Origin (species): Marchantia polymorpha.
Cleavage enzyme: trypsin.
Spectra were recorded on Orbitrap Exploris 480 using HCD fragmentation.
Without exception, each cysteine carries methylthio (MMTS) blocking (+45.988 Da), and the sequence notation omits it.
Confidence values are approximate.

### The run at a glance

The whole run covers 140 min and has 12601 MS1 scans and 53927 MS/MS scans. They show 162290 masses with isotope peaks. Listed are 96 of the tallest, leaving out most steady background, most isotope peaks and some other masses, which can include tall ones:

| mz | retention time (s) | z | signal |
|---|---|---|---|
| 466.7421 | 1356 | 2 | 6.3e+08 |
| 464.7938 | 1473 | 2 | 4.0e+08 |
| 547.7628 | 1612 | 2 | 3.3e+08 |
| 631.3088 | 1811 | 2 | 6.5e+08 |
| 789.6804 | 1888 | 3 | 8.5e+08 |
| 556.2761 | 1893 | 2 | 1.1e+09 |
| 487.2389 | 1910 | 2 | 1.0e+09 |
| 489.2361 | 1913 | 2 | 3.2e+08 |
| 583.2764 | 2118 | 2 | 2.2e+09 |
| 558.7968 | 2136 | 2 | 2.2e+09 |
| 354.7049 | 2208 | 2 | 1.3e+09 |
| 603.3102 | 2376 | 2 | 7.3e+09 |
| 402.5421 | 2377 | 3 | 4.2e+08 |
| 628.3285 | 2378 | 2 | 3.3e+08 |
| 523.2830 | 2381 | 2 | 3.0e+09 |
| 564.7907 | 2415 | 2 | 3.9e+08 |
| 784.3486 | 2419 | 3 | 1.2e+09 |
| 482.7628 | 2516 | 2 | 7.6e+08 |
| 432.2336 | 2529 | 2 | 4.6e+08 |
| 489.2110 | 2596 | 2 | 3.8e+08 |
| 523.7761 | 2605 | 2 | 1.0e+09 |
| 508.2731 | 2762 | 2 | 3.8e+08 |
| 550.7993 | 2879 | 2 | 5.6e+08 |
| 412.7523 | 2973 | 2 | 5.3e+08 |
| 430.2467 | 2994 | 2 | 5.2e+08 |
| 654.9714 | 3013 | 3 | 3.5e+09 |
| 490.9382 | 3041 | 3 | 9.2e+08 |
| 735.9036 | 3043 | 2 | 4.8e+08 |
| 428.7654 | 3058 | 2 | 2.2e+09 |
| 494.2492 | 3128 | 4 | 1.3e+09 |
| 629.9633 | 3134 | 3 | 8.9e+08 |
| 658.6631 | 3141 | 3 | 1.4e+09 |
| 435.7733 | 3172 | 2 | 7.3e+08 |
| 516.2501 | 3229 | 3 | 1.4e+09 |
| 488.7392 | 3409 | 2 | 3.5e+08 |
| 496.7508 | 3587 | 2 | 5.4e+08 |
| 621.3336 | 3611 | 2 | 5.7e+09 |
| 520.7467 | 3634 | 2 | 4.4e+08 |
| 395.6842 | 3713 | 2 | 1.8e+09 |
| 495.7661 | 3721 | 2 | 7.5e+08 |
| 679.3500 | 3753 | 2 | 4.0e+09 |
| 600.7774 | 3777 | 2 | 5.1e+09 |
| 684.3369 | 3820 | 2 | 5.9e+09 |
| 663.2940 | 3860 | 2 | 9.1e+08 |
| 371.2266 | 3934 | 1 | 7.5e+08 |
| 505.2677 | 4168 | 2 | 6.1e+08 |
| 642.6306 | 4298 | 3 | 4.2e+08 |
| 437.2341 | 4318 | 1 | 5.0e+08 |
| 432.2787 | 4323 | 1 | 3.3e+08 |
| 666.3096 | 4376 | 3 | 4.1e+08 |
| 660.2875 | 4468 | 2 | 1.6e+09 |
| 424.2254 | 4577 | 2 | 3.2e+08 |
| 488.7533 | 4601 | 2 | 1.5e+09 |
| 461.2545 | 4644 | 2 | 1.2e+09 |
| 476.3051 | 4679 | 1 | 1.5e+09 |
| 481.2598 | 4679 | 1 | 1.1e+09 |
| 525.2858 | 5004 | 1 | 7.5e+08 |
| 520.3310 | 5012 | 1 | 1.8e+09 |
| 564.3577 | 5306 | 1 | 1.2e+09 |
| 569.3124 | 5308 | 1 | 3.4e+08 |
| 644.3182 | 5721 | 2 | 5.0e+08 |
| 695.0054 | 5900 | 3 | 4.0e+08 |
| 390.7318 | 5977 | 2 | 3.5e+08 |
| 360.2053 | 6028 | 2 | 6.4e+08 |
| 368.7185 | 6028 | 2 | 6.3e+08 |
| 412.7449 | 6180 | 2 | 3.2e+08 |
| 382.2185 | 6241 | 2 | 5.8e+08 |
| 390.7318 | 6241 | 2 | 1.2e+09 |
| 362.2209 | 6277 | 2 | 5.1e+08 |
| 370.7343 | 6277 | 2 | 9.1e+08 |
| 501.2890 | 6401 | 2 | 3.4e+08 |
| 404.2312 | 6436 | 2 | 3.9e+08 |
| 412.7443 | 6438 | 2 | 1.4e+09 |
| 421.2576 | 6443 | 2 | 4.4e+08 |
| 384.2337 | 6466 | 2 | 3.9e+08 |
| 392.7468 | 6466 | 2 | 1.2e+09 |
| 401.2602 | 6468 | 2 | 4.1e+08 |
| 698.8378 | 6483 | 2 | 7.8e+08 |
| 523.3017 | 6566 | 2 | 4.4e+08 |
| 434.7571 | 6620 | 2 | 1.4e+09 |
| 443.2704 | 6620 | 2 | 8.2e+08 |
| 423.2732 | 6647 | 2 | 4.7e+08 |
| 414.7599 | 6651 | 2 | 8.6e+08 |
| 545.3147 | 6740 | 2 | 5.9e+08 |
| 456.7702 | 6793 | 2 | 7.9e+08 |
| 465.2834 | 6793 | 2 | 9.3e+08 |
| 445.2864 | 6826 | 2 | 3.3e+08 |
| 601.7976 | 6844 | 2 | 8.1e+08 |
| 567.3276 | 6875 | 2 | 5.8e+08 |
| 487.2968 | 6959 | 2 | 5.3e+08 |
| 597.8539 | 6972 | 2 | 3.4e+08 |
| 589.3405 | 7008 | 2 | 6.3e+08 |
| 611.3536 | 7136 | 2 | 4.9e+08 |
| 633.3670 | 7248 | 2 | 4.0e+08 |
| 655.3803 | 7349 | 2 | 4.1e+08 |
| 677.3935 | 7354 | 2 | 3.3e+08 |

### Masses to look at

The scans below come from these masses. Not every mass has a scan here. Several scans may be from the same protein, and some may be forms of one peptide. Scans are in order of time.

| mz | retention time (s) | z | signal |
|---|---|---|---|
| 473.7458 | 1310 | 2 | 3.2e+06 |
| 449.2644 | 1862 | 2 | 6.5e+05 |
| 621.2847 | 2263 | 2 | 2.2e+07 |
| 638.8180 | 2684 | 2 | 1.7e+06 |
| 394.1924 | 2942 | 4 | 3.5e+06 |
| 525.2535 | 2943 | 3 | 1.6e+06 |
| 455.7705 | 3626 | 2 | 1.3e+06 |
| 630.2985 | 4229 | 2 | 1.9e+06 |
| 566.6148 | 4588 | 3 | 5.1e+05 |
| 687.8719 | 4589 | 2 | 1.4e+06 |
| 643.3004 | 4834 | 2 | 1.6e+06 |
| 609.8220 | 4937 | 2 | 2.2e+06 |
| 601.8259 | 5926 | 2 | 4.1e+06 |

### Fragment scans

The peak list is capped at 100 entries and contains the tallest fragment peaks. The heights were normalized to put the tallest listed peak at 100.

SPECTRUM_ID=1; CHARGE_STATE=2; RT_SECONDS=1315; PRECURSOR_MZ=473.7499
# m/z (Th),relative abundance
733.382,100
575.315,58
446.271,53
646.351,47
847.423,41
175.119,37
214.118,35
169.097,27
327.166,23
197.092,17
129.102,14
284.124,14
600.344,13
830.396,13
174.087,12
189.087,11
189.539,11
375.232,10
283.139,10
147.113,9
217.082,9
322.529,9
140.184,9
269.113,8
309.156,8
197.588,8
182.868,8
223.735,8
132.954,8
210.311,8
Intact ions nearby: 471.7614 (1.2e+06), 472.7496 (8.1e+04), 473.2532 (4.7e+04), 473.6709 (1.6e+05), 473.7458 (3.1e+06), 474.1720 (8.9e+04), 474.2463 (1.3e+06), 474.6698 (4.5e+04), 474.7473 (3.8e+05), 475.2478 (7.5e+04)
Marked peaks:
733.382  y7
575.315  y5
446.271  y4
646.351  y6
847.423  y8
175.119  y1
214.118  b2
197.092  b2-17
284.124  b3-17
830.396  y8-17
375.232  y3
283.139  b3-18
Proposed sequence: VNSAEATVR [0.99]

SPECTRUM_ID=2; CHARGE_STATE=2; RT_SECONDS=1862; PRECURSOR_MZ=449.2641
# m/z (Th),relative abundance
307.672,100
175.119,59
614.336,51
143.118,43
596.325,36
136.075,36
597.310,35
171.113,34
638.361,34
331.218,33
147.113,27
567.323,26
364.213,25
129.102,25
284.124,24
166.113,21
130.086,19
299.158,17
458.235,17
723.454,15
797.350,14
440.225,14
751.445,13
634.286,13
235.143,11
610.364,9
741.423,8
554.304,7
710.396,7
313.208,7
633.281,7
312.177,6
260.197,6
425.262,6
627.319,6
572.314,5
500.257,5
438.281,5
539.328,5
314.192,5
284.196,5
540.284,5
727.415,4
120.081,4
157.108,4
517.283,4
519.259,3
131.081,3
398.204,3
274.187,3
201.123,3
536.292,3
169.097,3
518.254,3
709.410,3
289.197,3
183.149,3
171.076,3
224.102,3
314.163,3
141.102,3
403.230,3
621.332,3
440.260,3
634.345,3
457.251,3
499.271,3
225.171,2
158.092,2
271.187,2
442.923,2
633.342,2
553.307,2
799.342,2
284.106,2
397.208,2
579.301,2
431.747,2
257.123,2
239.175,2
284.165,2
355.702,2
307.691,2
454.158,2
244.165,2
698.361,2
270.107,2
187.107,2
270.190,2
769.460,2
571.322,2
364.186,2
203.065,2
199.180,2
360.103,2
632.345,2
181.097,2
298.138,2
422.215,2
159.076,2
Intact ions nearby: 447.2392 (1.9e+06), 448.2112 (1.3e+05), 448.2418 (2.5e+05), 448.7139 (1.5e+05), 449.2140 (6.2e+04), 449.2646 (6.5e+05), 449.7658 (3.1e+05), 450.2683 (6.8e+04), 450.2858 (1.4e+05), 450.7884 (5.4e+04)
Marked peaks:
307.672  y5(2+)
175.119  y1
614.336  y5
143.118  a2
596.325  y5-18
597.310  y5-17
171.113  b2
331.218  y2
364.213  y6(2+)
284.124  PAD internal
299.158  y5-17(2+)
440.225  PADR internal
710.396  y6-17
313.208  y2-18
500.257  y4-17
314.192  y2-17
284.196  b3
727.415  y6
157.108  y1-18
517.283  y4
169.097  PA internal
709.410  y6-18
141.102  PA-28 internal
440.260  p-18(2+)
499.271  y4-18
158.092  y1-17
397.208  IPAD internal
355.702  y6-17(2+)
Proposed sequence: GIIPADRR [0.95]

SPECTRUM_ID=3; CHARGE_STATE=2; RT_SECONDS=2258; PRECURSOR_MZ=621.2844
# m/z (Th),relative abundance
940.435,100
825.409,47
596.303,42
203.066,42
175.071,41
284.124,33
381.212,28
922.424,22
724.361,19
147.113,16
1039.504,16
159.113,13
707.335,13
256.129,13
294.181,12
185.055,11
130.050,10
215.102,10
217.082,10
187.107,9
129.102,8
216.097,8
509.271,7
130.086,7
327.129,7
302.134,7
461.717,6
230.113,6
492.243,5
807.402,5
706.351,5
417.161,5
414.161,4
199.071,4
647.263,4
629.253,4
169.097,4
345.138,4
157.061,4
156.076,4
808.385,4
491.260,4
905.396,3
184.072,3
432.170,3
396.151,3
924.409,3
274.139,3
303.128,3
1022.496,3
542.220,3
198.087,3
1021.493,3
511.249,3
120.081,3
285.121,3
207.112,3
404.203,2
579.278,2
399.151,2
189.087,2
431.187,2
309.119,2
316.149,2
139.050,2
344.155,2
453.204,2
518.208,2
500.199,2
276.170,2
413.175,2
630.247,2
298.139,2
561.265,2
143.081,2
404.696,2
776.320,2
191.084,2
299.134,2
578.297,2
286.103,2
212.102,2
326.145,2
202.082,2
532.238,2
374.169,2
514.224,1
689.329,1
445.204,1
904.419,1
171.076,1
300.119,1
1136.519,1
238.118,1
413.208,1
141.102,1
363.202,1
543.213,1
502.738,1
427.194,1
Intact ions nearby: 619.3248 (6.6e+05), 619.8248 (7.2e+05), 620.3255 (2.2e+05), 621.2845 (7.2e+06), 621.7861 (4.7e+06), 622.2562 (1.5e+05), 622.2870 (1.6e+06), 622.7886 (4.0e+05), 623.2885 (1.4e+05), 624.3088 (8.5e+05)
Marked peaks:
940.435  y8
825.409  y7
596.303  y5
203.066  b2
175.071  a2
284.124  b3-18
381.212  y3
922.424  y8-18
724.361  y6
147.113  y1
1039.504  y9
159.113  SV-28 internal
707.335  y6-17
294.181  y2
185.055  b2-18
215.102  VD internal
217.082  DT internal
187.107  SV internal
129.102  y1-18
216.097  QS internal
509.271  y4
130.086  y1-17
327.129  DTQ-18 internal
302.134  b3
461.717  y8-18(2+)
230.113  TQ internal
492.243  y4-17
807.402  y7-18
706.351  y6-18
417.161  b4
199.071  DT-18 internal
169.097  SV-18 internal
345.138  DTQ internal
808.385  y7-17
491.260  y4-18
432.170  DTQS internal
274.139  a3
303.128  SQS internal
1022.496  y9-18 isotope
198.087  QS-18 internal
1021.493  y9-18
511.249  y9-18(2+)
120.081  Imm-F
285.121  SQS-18 internal
404.203  y7-18(2+)
579.278  y5-17
399.151  b4-18
189.087  DT-28 internal
431.187  QSQS internal
316.149  VDT internal
344.155  QSQ internal
518.208  b5
500.199  b5-18
276.170  y2-18
298.139  VDT-18 internal
404.696  y7-17(2+)
578.297  y5-18
212.102  TQ-18 internal
326.145  QSQ-18 internal
445.204  TQSQ internal
413.208  y7(2+)
363.202  y3-18
Proposed sequence: DSVDTQSQSFK [0.99]

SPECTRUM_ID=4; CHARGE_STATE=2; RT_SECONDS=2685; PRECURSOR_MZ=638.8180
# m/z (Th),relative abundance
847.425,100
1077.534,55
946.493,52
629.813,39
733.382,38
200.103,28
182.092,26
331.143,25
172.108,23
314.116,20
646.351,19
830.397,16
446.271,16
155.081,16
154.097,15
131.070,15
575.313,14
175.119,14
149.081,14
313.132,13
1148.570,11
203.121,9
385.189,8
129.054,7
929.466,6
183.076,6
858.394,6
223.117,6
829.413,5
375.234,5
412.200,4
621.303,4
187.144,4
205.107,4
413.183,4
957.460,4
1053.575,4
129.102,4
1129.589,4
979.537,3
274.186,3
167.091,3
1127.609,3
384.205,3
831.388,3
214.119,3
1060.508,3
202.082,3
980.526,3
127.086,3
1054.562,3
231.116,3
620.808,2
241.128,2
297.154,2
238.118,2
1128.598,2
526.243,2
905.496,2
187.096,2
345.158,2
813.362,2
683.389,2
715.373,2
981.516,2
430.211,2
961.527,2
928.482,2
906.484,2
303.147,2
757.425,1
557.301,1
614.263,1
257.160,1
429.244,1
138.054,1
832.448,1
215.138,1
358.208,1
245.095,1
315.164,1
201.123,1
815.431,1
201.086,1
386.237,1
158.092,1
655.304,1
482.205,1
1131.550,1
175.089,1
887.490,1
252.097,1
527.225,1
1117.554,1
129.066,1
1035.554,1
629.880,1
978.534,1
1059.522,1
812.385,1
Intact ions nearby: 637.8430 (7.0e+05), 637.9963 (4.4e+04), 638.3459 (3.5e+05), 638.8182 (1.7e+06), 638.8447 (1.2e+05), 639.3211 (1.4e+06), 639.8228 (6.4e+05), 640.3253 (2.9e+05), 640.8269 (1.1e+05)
Compared with scan 1, this peptide measures about 330.14 Da heavier. Recurring here: that scan's y1, y3, y4, y5, y6, y7 and y8.
Marked peaks:
847.425  y8
1077.534  y10
946.493  y9
629.813  p-18(2+)
733.382  y7
200.103  b2
182.092  b2-18
331.143  b3
172.108  a2
314.116  b3-17
646.351  y6
830.397  y8-17
446.271  y4
575.313  y5
175.119  y1
313.132  b3-18
1148.570  y11
203.121  MV-28 internal
929.466  y9-17
183.076  b2-17
829.413  y8-18
375.234  y3
412.200  b4-18
413.183  b4-17
274.186  y2
214.119  VN internal
1060.508  y10-17
202.082  NS internal
231.116  MV internal
526.243  b5-18
345.158  MVN internal
813.362  b8-18
715.373  y7-18
430.211  b4
928.482  y9-18
303.147  a3
557.301  y5-18
614.263  b6-17
257.160  y2-17
429.244  y4-17
358.208  y3-17
315.164  y6-17(2+)
201.123  TV internal
201.086  AE internal
158.092  y1-17
1131.550  y11-17
527.225  b5-17
1059.522  y10-18
Proposed sequence: QAMVNSAEATVR [0.99]

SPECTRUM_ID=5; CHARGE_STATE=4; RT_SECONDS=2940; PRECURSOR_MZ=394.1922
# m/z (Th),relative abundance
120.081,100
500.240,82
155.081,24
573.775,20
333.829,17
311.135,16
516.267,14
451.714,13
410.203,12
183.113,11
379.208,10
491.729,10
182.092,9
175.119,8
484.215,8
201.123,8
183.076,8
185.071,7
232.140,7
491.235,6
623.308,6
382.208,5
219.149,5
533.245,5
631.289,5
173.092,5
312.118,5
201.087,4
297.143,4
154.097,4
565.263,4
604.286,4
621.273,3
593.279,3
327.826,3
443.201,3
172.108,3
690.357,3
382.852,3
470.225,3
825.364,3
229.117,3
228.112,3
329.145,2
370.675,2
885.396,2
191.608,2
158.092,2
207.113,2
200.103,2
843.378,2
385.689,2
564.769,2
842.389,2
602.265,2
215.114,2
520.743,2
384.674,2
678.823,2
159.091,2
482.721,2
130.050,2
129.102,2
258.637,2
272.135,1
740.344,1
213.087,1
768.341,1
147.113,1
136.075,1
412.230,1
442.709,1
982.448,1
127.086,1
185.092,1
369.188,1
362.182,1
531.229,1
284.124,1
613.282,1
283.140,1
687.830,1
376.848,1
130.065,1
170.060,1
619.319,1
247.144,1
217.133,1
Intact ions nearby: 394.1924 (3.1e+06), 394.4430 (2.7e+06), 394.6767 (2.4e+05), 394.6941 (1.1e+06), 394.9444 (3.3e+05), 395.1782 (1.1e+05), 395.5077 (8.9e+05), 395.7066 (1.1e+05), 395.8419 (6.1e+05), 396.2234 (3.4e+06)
Marked peaks:
120.081  Imm-F
500.240  y8(2+)
573.775  y9(2+)
333.829  y8(3+)
311.135  b3-18
516.267  y4
451.714  y7(2+)
410.203  b4-18
379.208  y3
491.729  y8-17(2+)
182.092  b2-18
175.119  y1
484.215  PDRD internal
201.123  EV-28 internal
183.076  b2-17
232.140  y2
491.235  y8-18(2+)
623.308  y10(2+)
219.149  VF-28 internal
631.289  y5
173.092  AE-28 internal
312.118  b3-17
201.087  AE internal
565.263  y9-17(2+)
621.273  PDRDH internal
443.201  y7-17(2+)
172.108  a2
382.852  y9(3+)
229.117  EV internal
329.145  b3
885.396  y7-17
158.092  y1-17
200.103  b2
385.689  y6-17(2+)
564.769  y9-18(2+)
215.114  y2-17
520.743  b9-18(2+)
678.823  y11-18(2+)
258.637  y4(2+)
272.135  DR internal
213.087  PD internal
768.341  PDRDHF internal
442.709  y7-18(2+)
982.448  y8-17
185.092  PD-28 internal
369.188  PDR internal
362.182  y3-17
613.282  y5-18
687.830  y11(2+)
247.144  VF internal
Proposed sequence: QAEVFPDRDHFGR [0.99]

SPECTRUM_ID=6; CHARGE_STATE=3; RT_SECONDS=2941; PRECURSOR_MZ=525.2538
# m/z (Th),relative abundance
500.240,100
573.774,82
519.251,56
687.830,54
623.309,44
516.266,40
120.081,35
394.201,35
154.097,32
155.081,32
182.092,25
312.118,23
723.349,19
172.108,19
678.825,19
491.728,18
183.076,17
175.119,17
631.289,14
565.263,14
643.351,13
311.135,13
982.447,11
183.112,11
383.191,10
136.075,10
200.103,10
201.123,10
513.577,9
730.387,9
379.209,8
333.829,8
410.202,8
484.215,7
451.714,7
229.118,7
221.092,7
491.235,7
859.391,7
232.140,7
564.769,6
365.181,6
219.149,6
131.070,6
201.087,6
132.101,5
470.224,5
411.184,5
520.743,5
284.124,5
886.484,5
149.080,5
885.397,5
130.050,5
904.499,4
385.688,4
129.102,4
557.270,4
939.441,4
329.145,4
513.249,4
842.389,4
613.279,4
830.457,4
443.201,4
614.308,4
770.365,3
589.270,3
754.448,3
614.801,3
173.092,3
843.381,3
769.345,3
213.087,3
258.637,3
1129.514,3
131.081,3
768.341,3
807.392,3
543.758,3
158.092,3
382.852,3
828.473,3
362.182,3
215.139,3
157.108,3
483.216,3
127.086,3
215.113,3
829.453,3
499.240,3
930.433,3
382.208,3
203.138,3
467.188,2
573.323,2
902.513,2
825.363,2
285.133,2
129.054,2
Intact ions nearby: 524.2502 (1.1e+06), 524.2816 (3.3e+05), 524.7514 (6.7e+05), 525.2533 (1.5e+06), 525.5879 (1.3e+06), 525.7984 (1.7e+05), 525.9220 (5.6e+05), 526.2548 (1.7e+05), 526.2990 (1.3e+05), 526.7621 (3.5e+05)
The same neutral mass as scan 5, in a different charge state and at about the same time. Recurring here: that scan's y4, y4(2+), y5, y7(2+), y8(2+), y9(2+), y10(2+) and y11(2+).
Marked peaks:
500.240  y8(2+)
573.774  y9(2+)
519.251  p-18(3+)
687.830  y11(2+)
623.309  y10(2+)
516.266  y4
120.081  Imm-F
394.201  y6(2+)
182.092  b2-18
312.118  b3-17
723.349  y12(2+)
172.108  a2
678.825  y11-18(2+)
491.728  y8-17(2+)
183.076  b2-17
175.119  y1
631.289  y5
565.263  y9-17(2+)
311.135  b3-18
982.447  y8-17
200.103  b2
201.123  EV-28 internal
379.209  y3
410.202  b4-18
484.215  PDRD internal
451.714  y7(2+)
229.118  EV internal
491.235  y8-18(2+)
232.140  y2
564.769  y9-18(2+)
201.087  AE internal
411.184  b4-17
520.743  b9-18(2+)
885.397  y7-17
385.688  y6-17(2+)
557.270  b5-18
329.145  b3
613.279  y5-18
443.201  y7-17(2+)
614.308  y10-18(2+)
770.365  y6-17
589.270  b10-18(2+)
614.801  y10-17(2+)
173.092  AE-28 internal
769.345  b7-18
213.087  PD internal
258.637  y4(2+)
1129.514  y9-17
768.341  PDRDHF internal
158.092  y1-17
362.182  y3-17
157.108  y1-18
215.113  y2-17
499.240  y4-17
285.133  HF internal
Proposed sequence: QAEVFPDRDHFGR [0.99]

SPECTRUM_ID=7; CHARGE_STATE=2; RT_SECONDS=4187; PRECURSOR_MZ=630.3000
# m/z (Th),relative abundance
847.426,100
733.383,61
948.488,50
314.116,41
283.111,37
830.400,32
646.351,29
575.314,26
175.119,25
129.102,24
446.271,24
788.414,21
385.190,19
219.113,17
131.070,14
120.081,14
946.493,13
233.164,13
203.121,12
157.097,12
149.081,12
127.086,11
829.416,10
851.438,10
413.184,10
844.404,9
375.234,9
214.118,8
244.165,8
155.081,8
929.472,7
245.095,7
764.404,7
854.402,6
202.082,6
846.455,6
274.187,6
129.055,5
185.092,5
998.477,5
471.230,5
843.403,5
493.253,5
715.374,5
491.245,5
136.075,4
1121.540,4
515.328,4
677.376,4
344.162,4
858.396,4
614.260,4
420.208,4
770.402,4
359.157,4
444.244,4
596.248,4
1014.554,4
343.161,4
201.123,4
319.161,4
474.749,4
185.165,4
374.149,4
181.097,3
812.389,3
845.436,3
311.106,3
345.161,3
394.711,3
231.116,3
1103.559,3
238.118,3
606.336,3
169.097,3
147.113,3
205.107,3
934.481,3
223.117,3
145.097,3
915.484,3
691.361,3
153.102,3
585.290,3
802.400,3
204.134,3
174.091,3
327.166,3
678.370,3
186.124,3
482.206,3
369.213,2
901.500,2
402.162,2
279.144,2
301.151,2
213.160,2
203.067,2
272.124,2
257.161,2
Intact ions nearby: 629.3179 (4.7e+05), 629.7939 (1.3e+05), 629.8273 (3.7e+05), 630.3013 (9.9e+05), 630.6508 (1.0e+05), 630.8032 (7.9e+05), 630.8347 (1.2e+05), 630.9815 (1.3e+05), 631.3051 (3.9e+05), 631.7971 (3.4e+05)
Against scan 4, this peptide measures about 17.04 Da lighter. The peaks in common include that scan's y2, y3, y4, y5, y6, y7, y8 and y9. Shifted by that mass: that scan's b4 to 413.184.
Marked peaks:
847.426  y8
733.383  y7
314.116  b3
830.400  y8-17
646.351  y6
575.314  y5
175.119  y1
446.271  y4
385.190  a4
946.493  y9
203.121  MV-28 internal
829.416  y8-18
413.184  b4
375.234  y3
214.118  VN internal
155.081  a2
929.472  y9-17
202.082  NS internal
274.187  y2
715.374  y7-18
614.260  b6
359.157  SAEA internal
596.248  b6-18
201.123  TV internal
345.161  MVN internal
231.116  MV internal
186.124  VN-28 internal
402.162  NSAE internal
301.151  VNS internal
272.124  AEA internal
257.161  y2-17
Proposed sequence: [Gln->pyro-Glu]-QAMVNSAEATVR [0.90]

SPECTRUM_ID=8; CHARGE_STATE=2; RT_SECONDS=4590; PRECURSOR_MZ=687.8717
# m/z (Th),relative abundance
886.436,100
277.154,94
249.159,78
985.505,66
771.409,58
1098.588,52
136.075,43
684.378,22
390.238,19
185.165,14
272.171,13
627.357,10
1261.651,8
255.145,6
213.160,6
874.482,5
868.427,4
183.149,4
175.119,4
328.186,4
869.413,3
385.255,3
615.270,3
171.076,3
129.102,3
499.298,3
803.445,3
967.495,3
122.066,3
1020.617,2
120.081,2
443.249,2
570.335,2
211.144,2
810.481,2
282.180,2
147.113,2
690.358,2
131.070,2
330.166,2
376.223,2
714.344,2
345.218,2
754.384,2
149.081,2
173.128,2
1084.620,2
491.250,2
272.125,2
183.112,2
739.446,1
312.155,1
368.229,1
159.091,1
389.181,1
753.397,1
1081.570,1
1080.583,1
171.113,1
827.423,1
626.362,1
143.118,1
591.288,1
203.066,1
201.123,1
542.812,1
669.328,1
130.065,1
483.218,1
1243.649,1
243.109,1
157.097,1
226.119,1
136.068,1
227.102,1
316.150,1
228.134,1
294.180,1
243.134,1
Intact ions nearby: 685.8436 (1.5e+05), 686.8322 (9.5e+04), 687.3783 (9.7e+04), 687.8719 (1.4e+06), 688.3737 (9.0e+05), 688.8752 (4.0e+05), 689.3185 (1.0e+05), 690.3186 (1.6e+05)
Marked peaks:
886.436  y9
277.154  b2
249.159  a2
985.505  y10
771.409  y8
1098.588  y11
136.075  Imm-Y
684.378  y7
390.238  b3
185.165  LV-28 internal
272.171  y2
627.357  y6
1261.651  y12
255.145  y2-17
213.160  LV internal
868.427  y9-18
183.149  LP-28 internal
175.119  y1
328.186  LVD internal
869.413  y9-17
385.255  y3
499.298  y4
967.495  y10-18
570.335  y5
211.144  LP internal
376.223  YLV internal
754.384  y8-17
491.250  YLVD internal
368.229  y3-17
753.397  y8-18
1081.570  y11-17
1080.583  y11-18
203.066  DS internal
1243.649  y12-18
243.109  GAN internal
228.134  NL internal
Proposed sequence: IYLVDSGGANLPR [0.99]

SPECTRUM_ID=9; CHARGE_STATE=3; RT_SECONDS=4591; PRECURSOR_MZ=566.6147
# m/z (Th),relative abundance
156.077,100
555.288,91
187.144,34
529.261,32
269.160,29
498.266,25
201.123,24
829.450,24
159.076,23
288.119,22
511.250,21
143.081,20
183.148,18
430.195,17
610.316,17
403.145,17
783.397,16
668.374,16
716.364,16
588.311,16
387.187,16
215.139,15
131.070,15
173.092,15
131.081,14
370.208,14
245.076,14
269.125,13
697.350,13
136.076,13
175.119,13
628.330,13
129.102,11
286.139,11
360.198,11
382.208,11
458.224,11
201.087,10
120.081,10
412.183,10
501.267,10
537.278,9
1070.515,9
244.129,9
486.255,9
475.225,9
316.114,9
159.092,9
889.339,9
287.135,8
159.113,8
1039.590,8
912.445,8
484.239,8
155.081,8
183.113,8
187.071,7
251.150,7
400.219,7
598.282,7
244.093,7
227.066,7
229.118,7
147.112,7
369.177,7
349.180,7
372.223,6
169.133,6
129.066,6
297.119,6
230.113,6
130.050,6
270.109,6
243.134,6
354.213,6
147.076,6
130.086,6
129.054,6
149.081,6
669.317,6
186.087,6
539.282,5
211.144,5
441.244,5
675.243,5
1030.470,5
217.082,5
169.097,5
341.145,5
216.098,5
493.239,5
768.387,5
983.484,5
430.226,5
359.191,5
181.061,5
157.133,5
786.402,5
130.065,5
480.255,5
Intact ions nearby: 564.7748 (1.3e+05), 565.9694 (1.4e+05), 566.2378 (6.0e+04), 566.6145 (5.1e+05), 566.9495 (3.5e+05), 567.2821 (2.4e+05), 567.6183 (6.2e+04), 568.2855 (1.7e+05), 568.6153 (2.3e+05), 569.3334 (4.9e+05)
Marked peaks:
156.077  y1
555.288  y6
187.144  TL-28 internal
529.261  b6
269.160  y2
498.266  y5
201.123  EV-28 internal
159.076  TG internal
288.119  TGE internal
511.250  b6-18
143.081  b2
430.195  b5
610.316  b7-18
403.145  SAED internal
783.397  y8
668.374  y7
387.187  TGEV internal
215.139  TL internal
173.092  AT internal
131.081  TG-28 internal
370.208  y3
245.076  ED internal
697.350  b8-18
628.330  b7
286.139  GEV internal
201.087  AE internal
412.183  b5-18
501.267  a6
537.278  y6-18
1070.515  y11
244.129  b3
316.114  AED internal
287.135  GGAT internal
912.445  y9
155.081  AT-18 internal
187.071  GE internal
251.150  y2-18
227.066  ED-18 internal
229.118  EV internal
129.066  GA internal
230.113  ATG internal
270.109  TGE-18 internal
186.087  GGA internal
441.244  y4
1030.470  b11
217.082  ED-28 internal
768.387  b9-18
983.484  y10
786.402  b9
480.255  y5-18
Proposed sequence: AATGEVVSAEDLGGATLH [0.99]

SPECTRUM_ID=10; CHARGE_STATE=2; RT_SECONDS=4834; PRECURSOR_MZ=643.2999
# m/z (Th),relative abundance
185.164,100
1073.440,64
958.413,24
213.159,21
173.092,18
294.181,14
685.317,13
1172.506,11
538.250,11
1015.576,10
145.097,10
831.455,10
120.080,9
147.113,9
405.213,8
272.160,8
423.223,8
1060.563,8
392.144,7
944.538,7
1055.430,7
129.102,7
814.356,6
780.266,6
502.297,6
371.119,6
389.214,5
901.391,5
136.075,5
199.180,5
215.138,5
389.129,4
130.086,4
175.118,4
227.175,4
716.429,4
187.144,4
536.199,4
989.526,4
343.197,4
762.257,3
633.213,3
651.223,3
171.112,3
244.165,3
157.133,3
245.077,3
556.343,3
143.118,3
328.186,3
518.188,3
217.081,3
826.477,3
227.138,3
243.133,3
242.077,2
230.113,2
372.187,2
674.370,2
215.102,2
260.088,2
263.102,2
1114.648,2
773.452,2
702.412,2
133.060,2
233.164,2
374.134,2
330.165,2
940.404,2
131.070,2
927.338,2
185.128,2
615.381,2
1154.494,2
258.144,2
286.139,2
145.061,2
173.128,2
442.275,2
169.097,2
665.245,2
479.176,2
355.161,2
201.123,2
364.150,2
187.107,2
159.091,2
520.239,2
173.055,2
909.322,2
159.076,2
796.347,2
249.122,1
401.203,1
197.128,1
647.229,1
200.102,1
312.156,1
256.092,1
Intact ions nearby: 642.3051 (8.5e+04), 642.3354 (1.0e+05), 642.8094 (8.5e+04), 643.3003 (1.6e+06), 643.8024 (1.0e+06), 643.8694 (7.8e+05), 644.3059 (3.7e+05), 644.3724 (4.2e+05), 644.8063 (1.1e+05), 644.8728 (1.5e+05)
Marked peaks:
185.164  a2
1073.440  y9
958.413  y8
213.159  b2
294.181  y2
685.317  y5
1172.506  y10
538.250  y4
120.080  Imm-F
147.113  y1
405.213  y3-18
423.223  y3
392.144  EFD internal
1055.430  y9-18
129.102  y1-18
814.356  y6
901.391  y7
389.129  DGSE internal
130.086  y1-17
245.077  DE internal
328.186  b3
217.081  SE internal
242.077  DGS-18 internal
215.102  VD internal
260.088  DGS internal
263.102  FD internal
374.134  EFD-18 internal
940.404  y8-18
1154.494  y10-18
145.061  GS internal
479.176  SEFD internal
364.150  SEF internal
187.107  VD-28 internal
520.239  y4-18
173.055  DG internal
796.347  y6-18
Proposed sequence: LVDGSEFDEFK [0.99]

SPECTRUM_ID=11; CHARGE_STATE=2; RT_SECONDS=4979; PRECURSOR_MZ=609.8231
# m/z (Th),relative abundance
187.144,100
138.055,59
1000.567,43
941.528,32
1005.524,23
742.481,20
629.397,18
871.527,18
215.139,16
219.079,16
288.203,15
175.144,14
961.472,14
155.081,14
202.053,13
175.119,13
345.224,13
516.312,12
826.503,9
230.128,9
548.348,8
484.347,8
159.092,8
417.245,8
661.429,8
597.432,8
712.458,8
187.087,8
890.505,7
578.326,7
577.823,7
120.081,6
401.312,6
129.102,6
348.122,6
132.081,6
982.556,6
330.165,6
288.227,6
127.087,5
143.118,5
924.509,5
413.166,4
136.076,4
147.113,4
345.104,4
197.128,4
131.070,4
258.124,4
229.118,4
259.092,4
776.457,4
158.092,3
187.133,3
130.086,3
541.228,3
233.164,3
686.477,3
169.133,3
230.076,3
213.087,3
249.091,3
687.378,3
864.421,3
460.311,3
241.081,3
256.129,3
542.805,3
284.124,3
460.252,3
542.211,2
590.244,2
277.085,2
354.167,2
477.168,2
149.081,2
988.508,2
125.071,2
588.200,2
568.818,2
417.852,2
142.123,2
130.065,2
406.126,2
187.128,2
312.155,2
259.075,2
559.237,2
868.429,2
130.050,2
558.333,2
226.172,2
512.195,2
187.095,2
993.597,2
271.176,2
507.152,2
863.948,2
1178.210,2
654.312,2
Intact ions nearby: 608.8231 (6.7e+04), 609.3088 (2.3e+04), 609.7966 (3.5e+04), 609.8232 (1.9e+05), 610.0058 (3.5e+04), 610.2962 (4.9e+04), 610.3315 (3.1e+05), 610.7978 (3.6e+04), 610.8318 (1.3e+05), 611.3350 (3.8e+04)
Marked peaks:
1000.567  y8
742.481  y6
629.397  y5
871.527  y7
219.079  b2
288.203  y2
155.081  b2-64
175.119  y1
516.312  y4
417.245  y3
578.326  p-64(2+) isotope
577.823  p-64(2+)
348.122  b3
982.556  y8-18
413.166  b4-64
158.092  y1-17
284.124  b3-64
590.244  b5
477.168  b4
406.126  M[Oxidation]EE internal
271.176  y2-17
Proposed sequence: AM[Oxidation]EELLVELR [0.99]

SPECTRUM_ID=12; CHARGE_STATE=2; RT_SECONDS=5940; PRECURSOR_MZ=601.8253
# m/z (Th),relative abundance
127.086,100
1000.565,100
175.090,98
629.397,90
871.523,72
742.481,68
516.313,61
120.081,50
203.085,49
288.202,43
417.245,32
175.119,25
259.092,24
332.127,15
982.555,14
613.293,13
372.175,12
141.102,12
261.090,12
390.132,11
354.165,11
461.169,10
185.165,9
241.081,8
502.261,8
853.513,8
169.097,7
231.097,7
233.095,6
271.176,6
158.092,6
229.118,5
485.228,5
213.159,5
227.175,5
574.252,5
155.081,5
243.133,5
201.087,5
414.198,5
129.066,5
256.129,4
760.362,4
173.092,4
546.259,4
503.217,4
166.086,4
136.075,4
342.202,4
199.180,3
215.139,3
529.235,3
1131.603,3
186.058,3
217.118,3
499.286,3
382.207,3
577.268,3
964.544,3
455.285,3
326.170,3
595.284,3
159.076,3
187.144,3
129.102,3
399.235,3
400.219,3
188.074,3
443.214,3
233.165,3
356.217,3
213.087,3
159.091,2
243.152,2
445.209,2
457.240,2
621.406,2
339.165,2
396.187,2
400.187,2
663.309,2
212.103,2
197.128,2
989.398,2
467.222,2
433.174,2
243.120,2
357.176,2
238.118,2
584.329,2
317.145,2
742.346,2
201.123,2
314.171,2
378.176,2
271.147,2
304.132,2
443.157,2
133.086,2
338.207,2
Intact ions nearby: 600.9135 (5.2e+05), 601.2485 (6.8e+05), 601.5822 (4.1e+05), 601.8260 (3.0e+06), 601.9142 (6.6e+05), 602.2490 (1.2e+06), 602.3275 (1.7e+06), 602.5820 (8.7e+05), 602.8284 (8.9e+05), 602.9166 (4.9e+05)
Relative to scan 11, this peptide measures about 16.00 Da lighter. The peaks in common include scan 11's y1, y2, y3, y4, y5, y6, y7 and y8. Shifted by that mass: scan 11's b2 to 203.085, b3 to 332.127, b4 to 461.169, b5 to 574.252.
Marked peaks:
1000.565  y8
175.090  a2
629.397  y5
871.523  y7
742.481  y6
516.313  y4
203.085  b2
288.202  y2
417.245  y3
175.119  y1
259.092  EE internal
332.127  b3
982.555  y8-18
372.175  EEL internal
261.090  ME internal
390.132  MEE internal
354.165  EEL-18 internal
461.169  b4
185.165  LV-28 internal
241.081  EE-18 internal
853.513  y7-18
231.097  EE-28 internal
233.095  ME-28 internal
271.176  y2-17
158.092  y1-17
229.118  VE internal
213.159  LV internal
227.175  LL internal
574.252  b5
243.133  EL internal
546.259  a5
503.217  MEEL internal
342.202  LVE internal
199.180  LL-28 internal
215.139  EL-28 internal
1131.603  y9
499.286  y4-17
455.285  ELLV internal
399.235  y3-18
400.219  y3-17
356.217  ELL internal
433.174  a4
201.123  VE-28 internal
304.132  a3
443.157  b4-18
338.207  ELL-18 internal
Proposed sequence: AMEELLVELR [0.99]

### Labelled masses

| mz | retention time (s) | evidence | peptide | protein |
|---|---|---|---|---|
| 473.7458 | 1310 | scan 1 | VNSAEATVR | methylcrotonoyl-CoA carboxylase (A0AAF6BZM1) |
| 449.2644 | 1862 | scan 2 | GIIPADRR | methylcrotonoyl-CoA carboxylase (A0AAF6BZM1) |
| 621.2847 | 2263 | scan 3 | DSVDTQSQSFK | methylcrotonoyl-CoA carboxylase (A0AAF6BZM1) |
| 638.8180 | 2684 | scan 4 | QAMVNSAEATVR | methylcrotonoyl-CoA carboxylase (A0AAF6BZM1) |
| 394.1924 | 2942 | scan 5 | QAEVFPDRDHFGR | methylcrotonoyl-CoA carboxylase (A0AAF6BZM1) |
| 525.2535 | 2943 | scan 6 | QAEVFPDRDHFGR | methylcrotonoyl-CoA carboxylase (A0AAF6BZM1) |
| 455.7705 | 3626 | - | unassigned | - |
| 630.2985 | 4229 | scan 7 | [Gln->pyro-Glu]-QAMVNSAEATVR | methylcrotonoyl-CoA carboxylase (A0AAF6BZM1) |
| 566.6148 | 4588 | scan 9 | AATGEVVSAEDLGGATLH | methylcrotonoyl-CoA carboxylase (A0AAF6BZM1) |
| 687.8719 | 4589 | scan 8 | IYLVDSGGANLPR | methylcrotonoyl-CoA carboxylase (A0AAF6BZM1) |
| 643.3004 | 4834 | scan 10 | LVDGSEFDEFK | methylcrotonoyl-CoA carboxylase (A0AAF6BZM1) |
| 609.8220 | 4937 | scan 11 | AM[Oxidation]EELLVELR | methylcrotonoyl-CoA carboxylase (A0AAF6BZM1) |
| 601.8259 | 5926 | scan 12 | AMEELLVELR | methylcrotonoyl-CoA carboxylase (A0AAF6BZM1) |

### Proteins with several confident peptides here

- Scans 1, 2, 3, 4, 5, 6, 7, 8, 9, 10, 11 and 12: 9 peptides of methylcrotonoyl-CoA carboxylase (Mp_7g14650, A0AAF6BZM1). These scans cover residues 157-167, 172-181, 291-316, 372-389, 425-436, 447-454 and 466-476 of its 691 residues.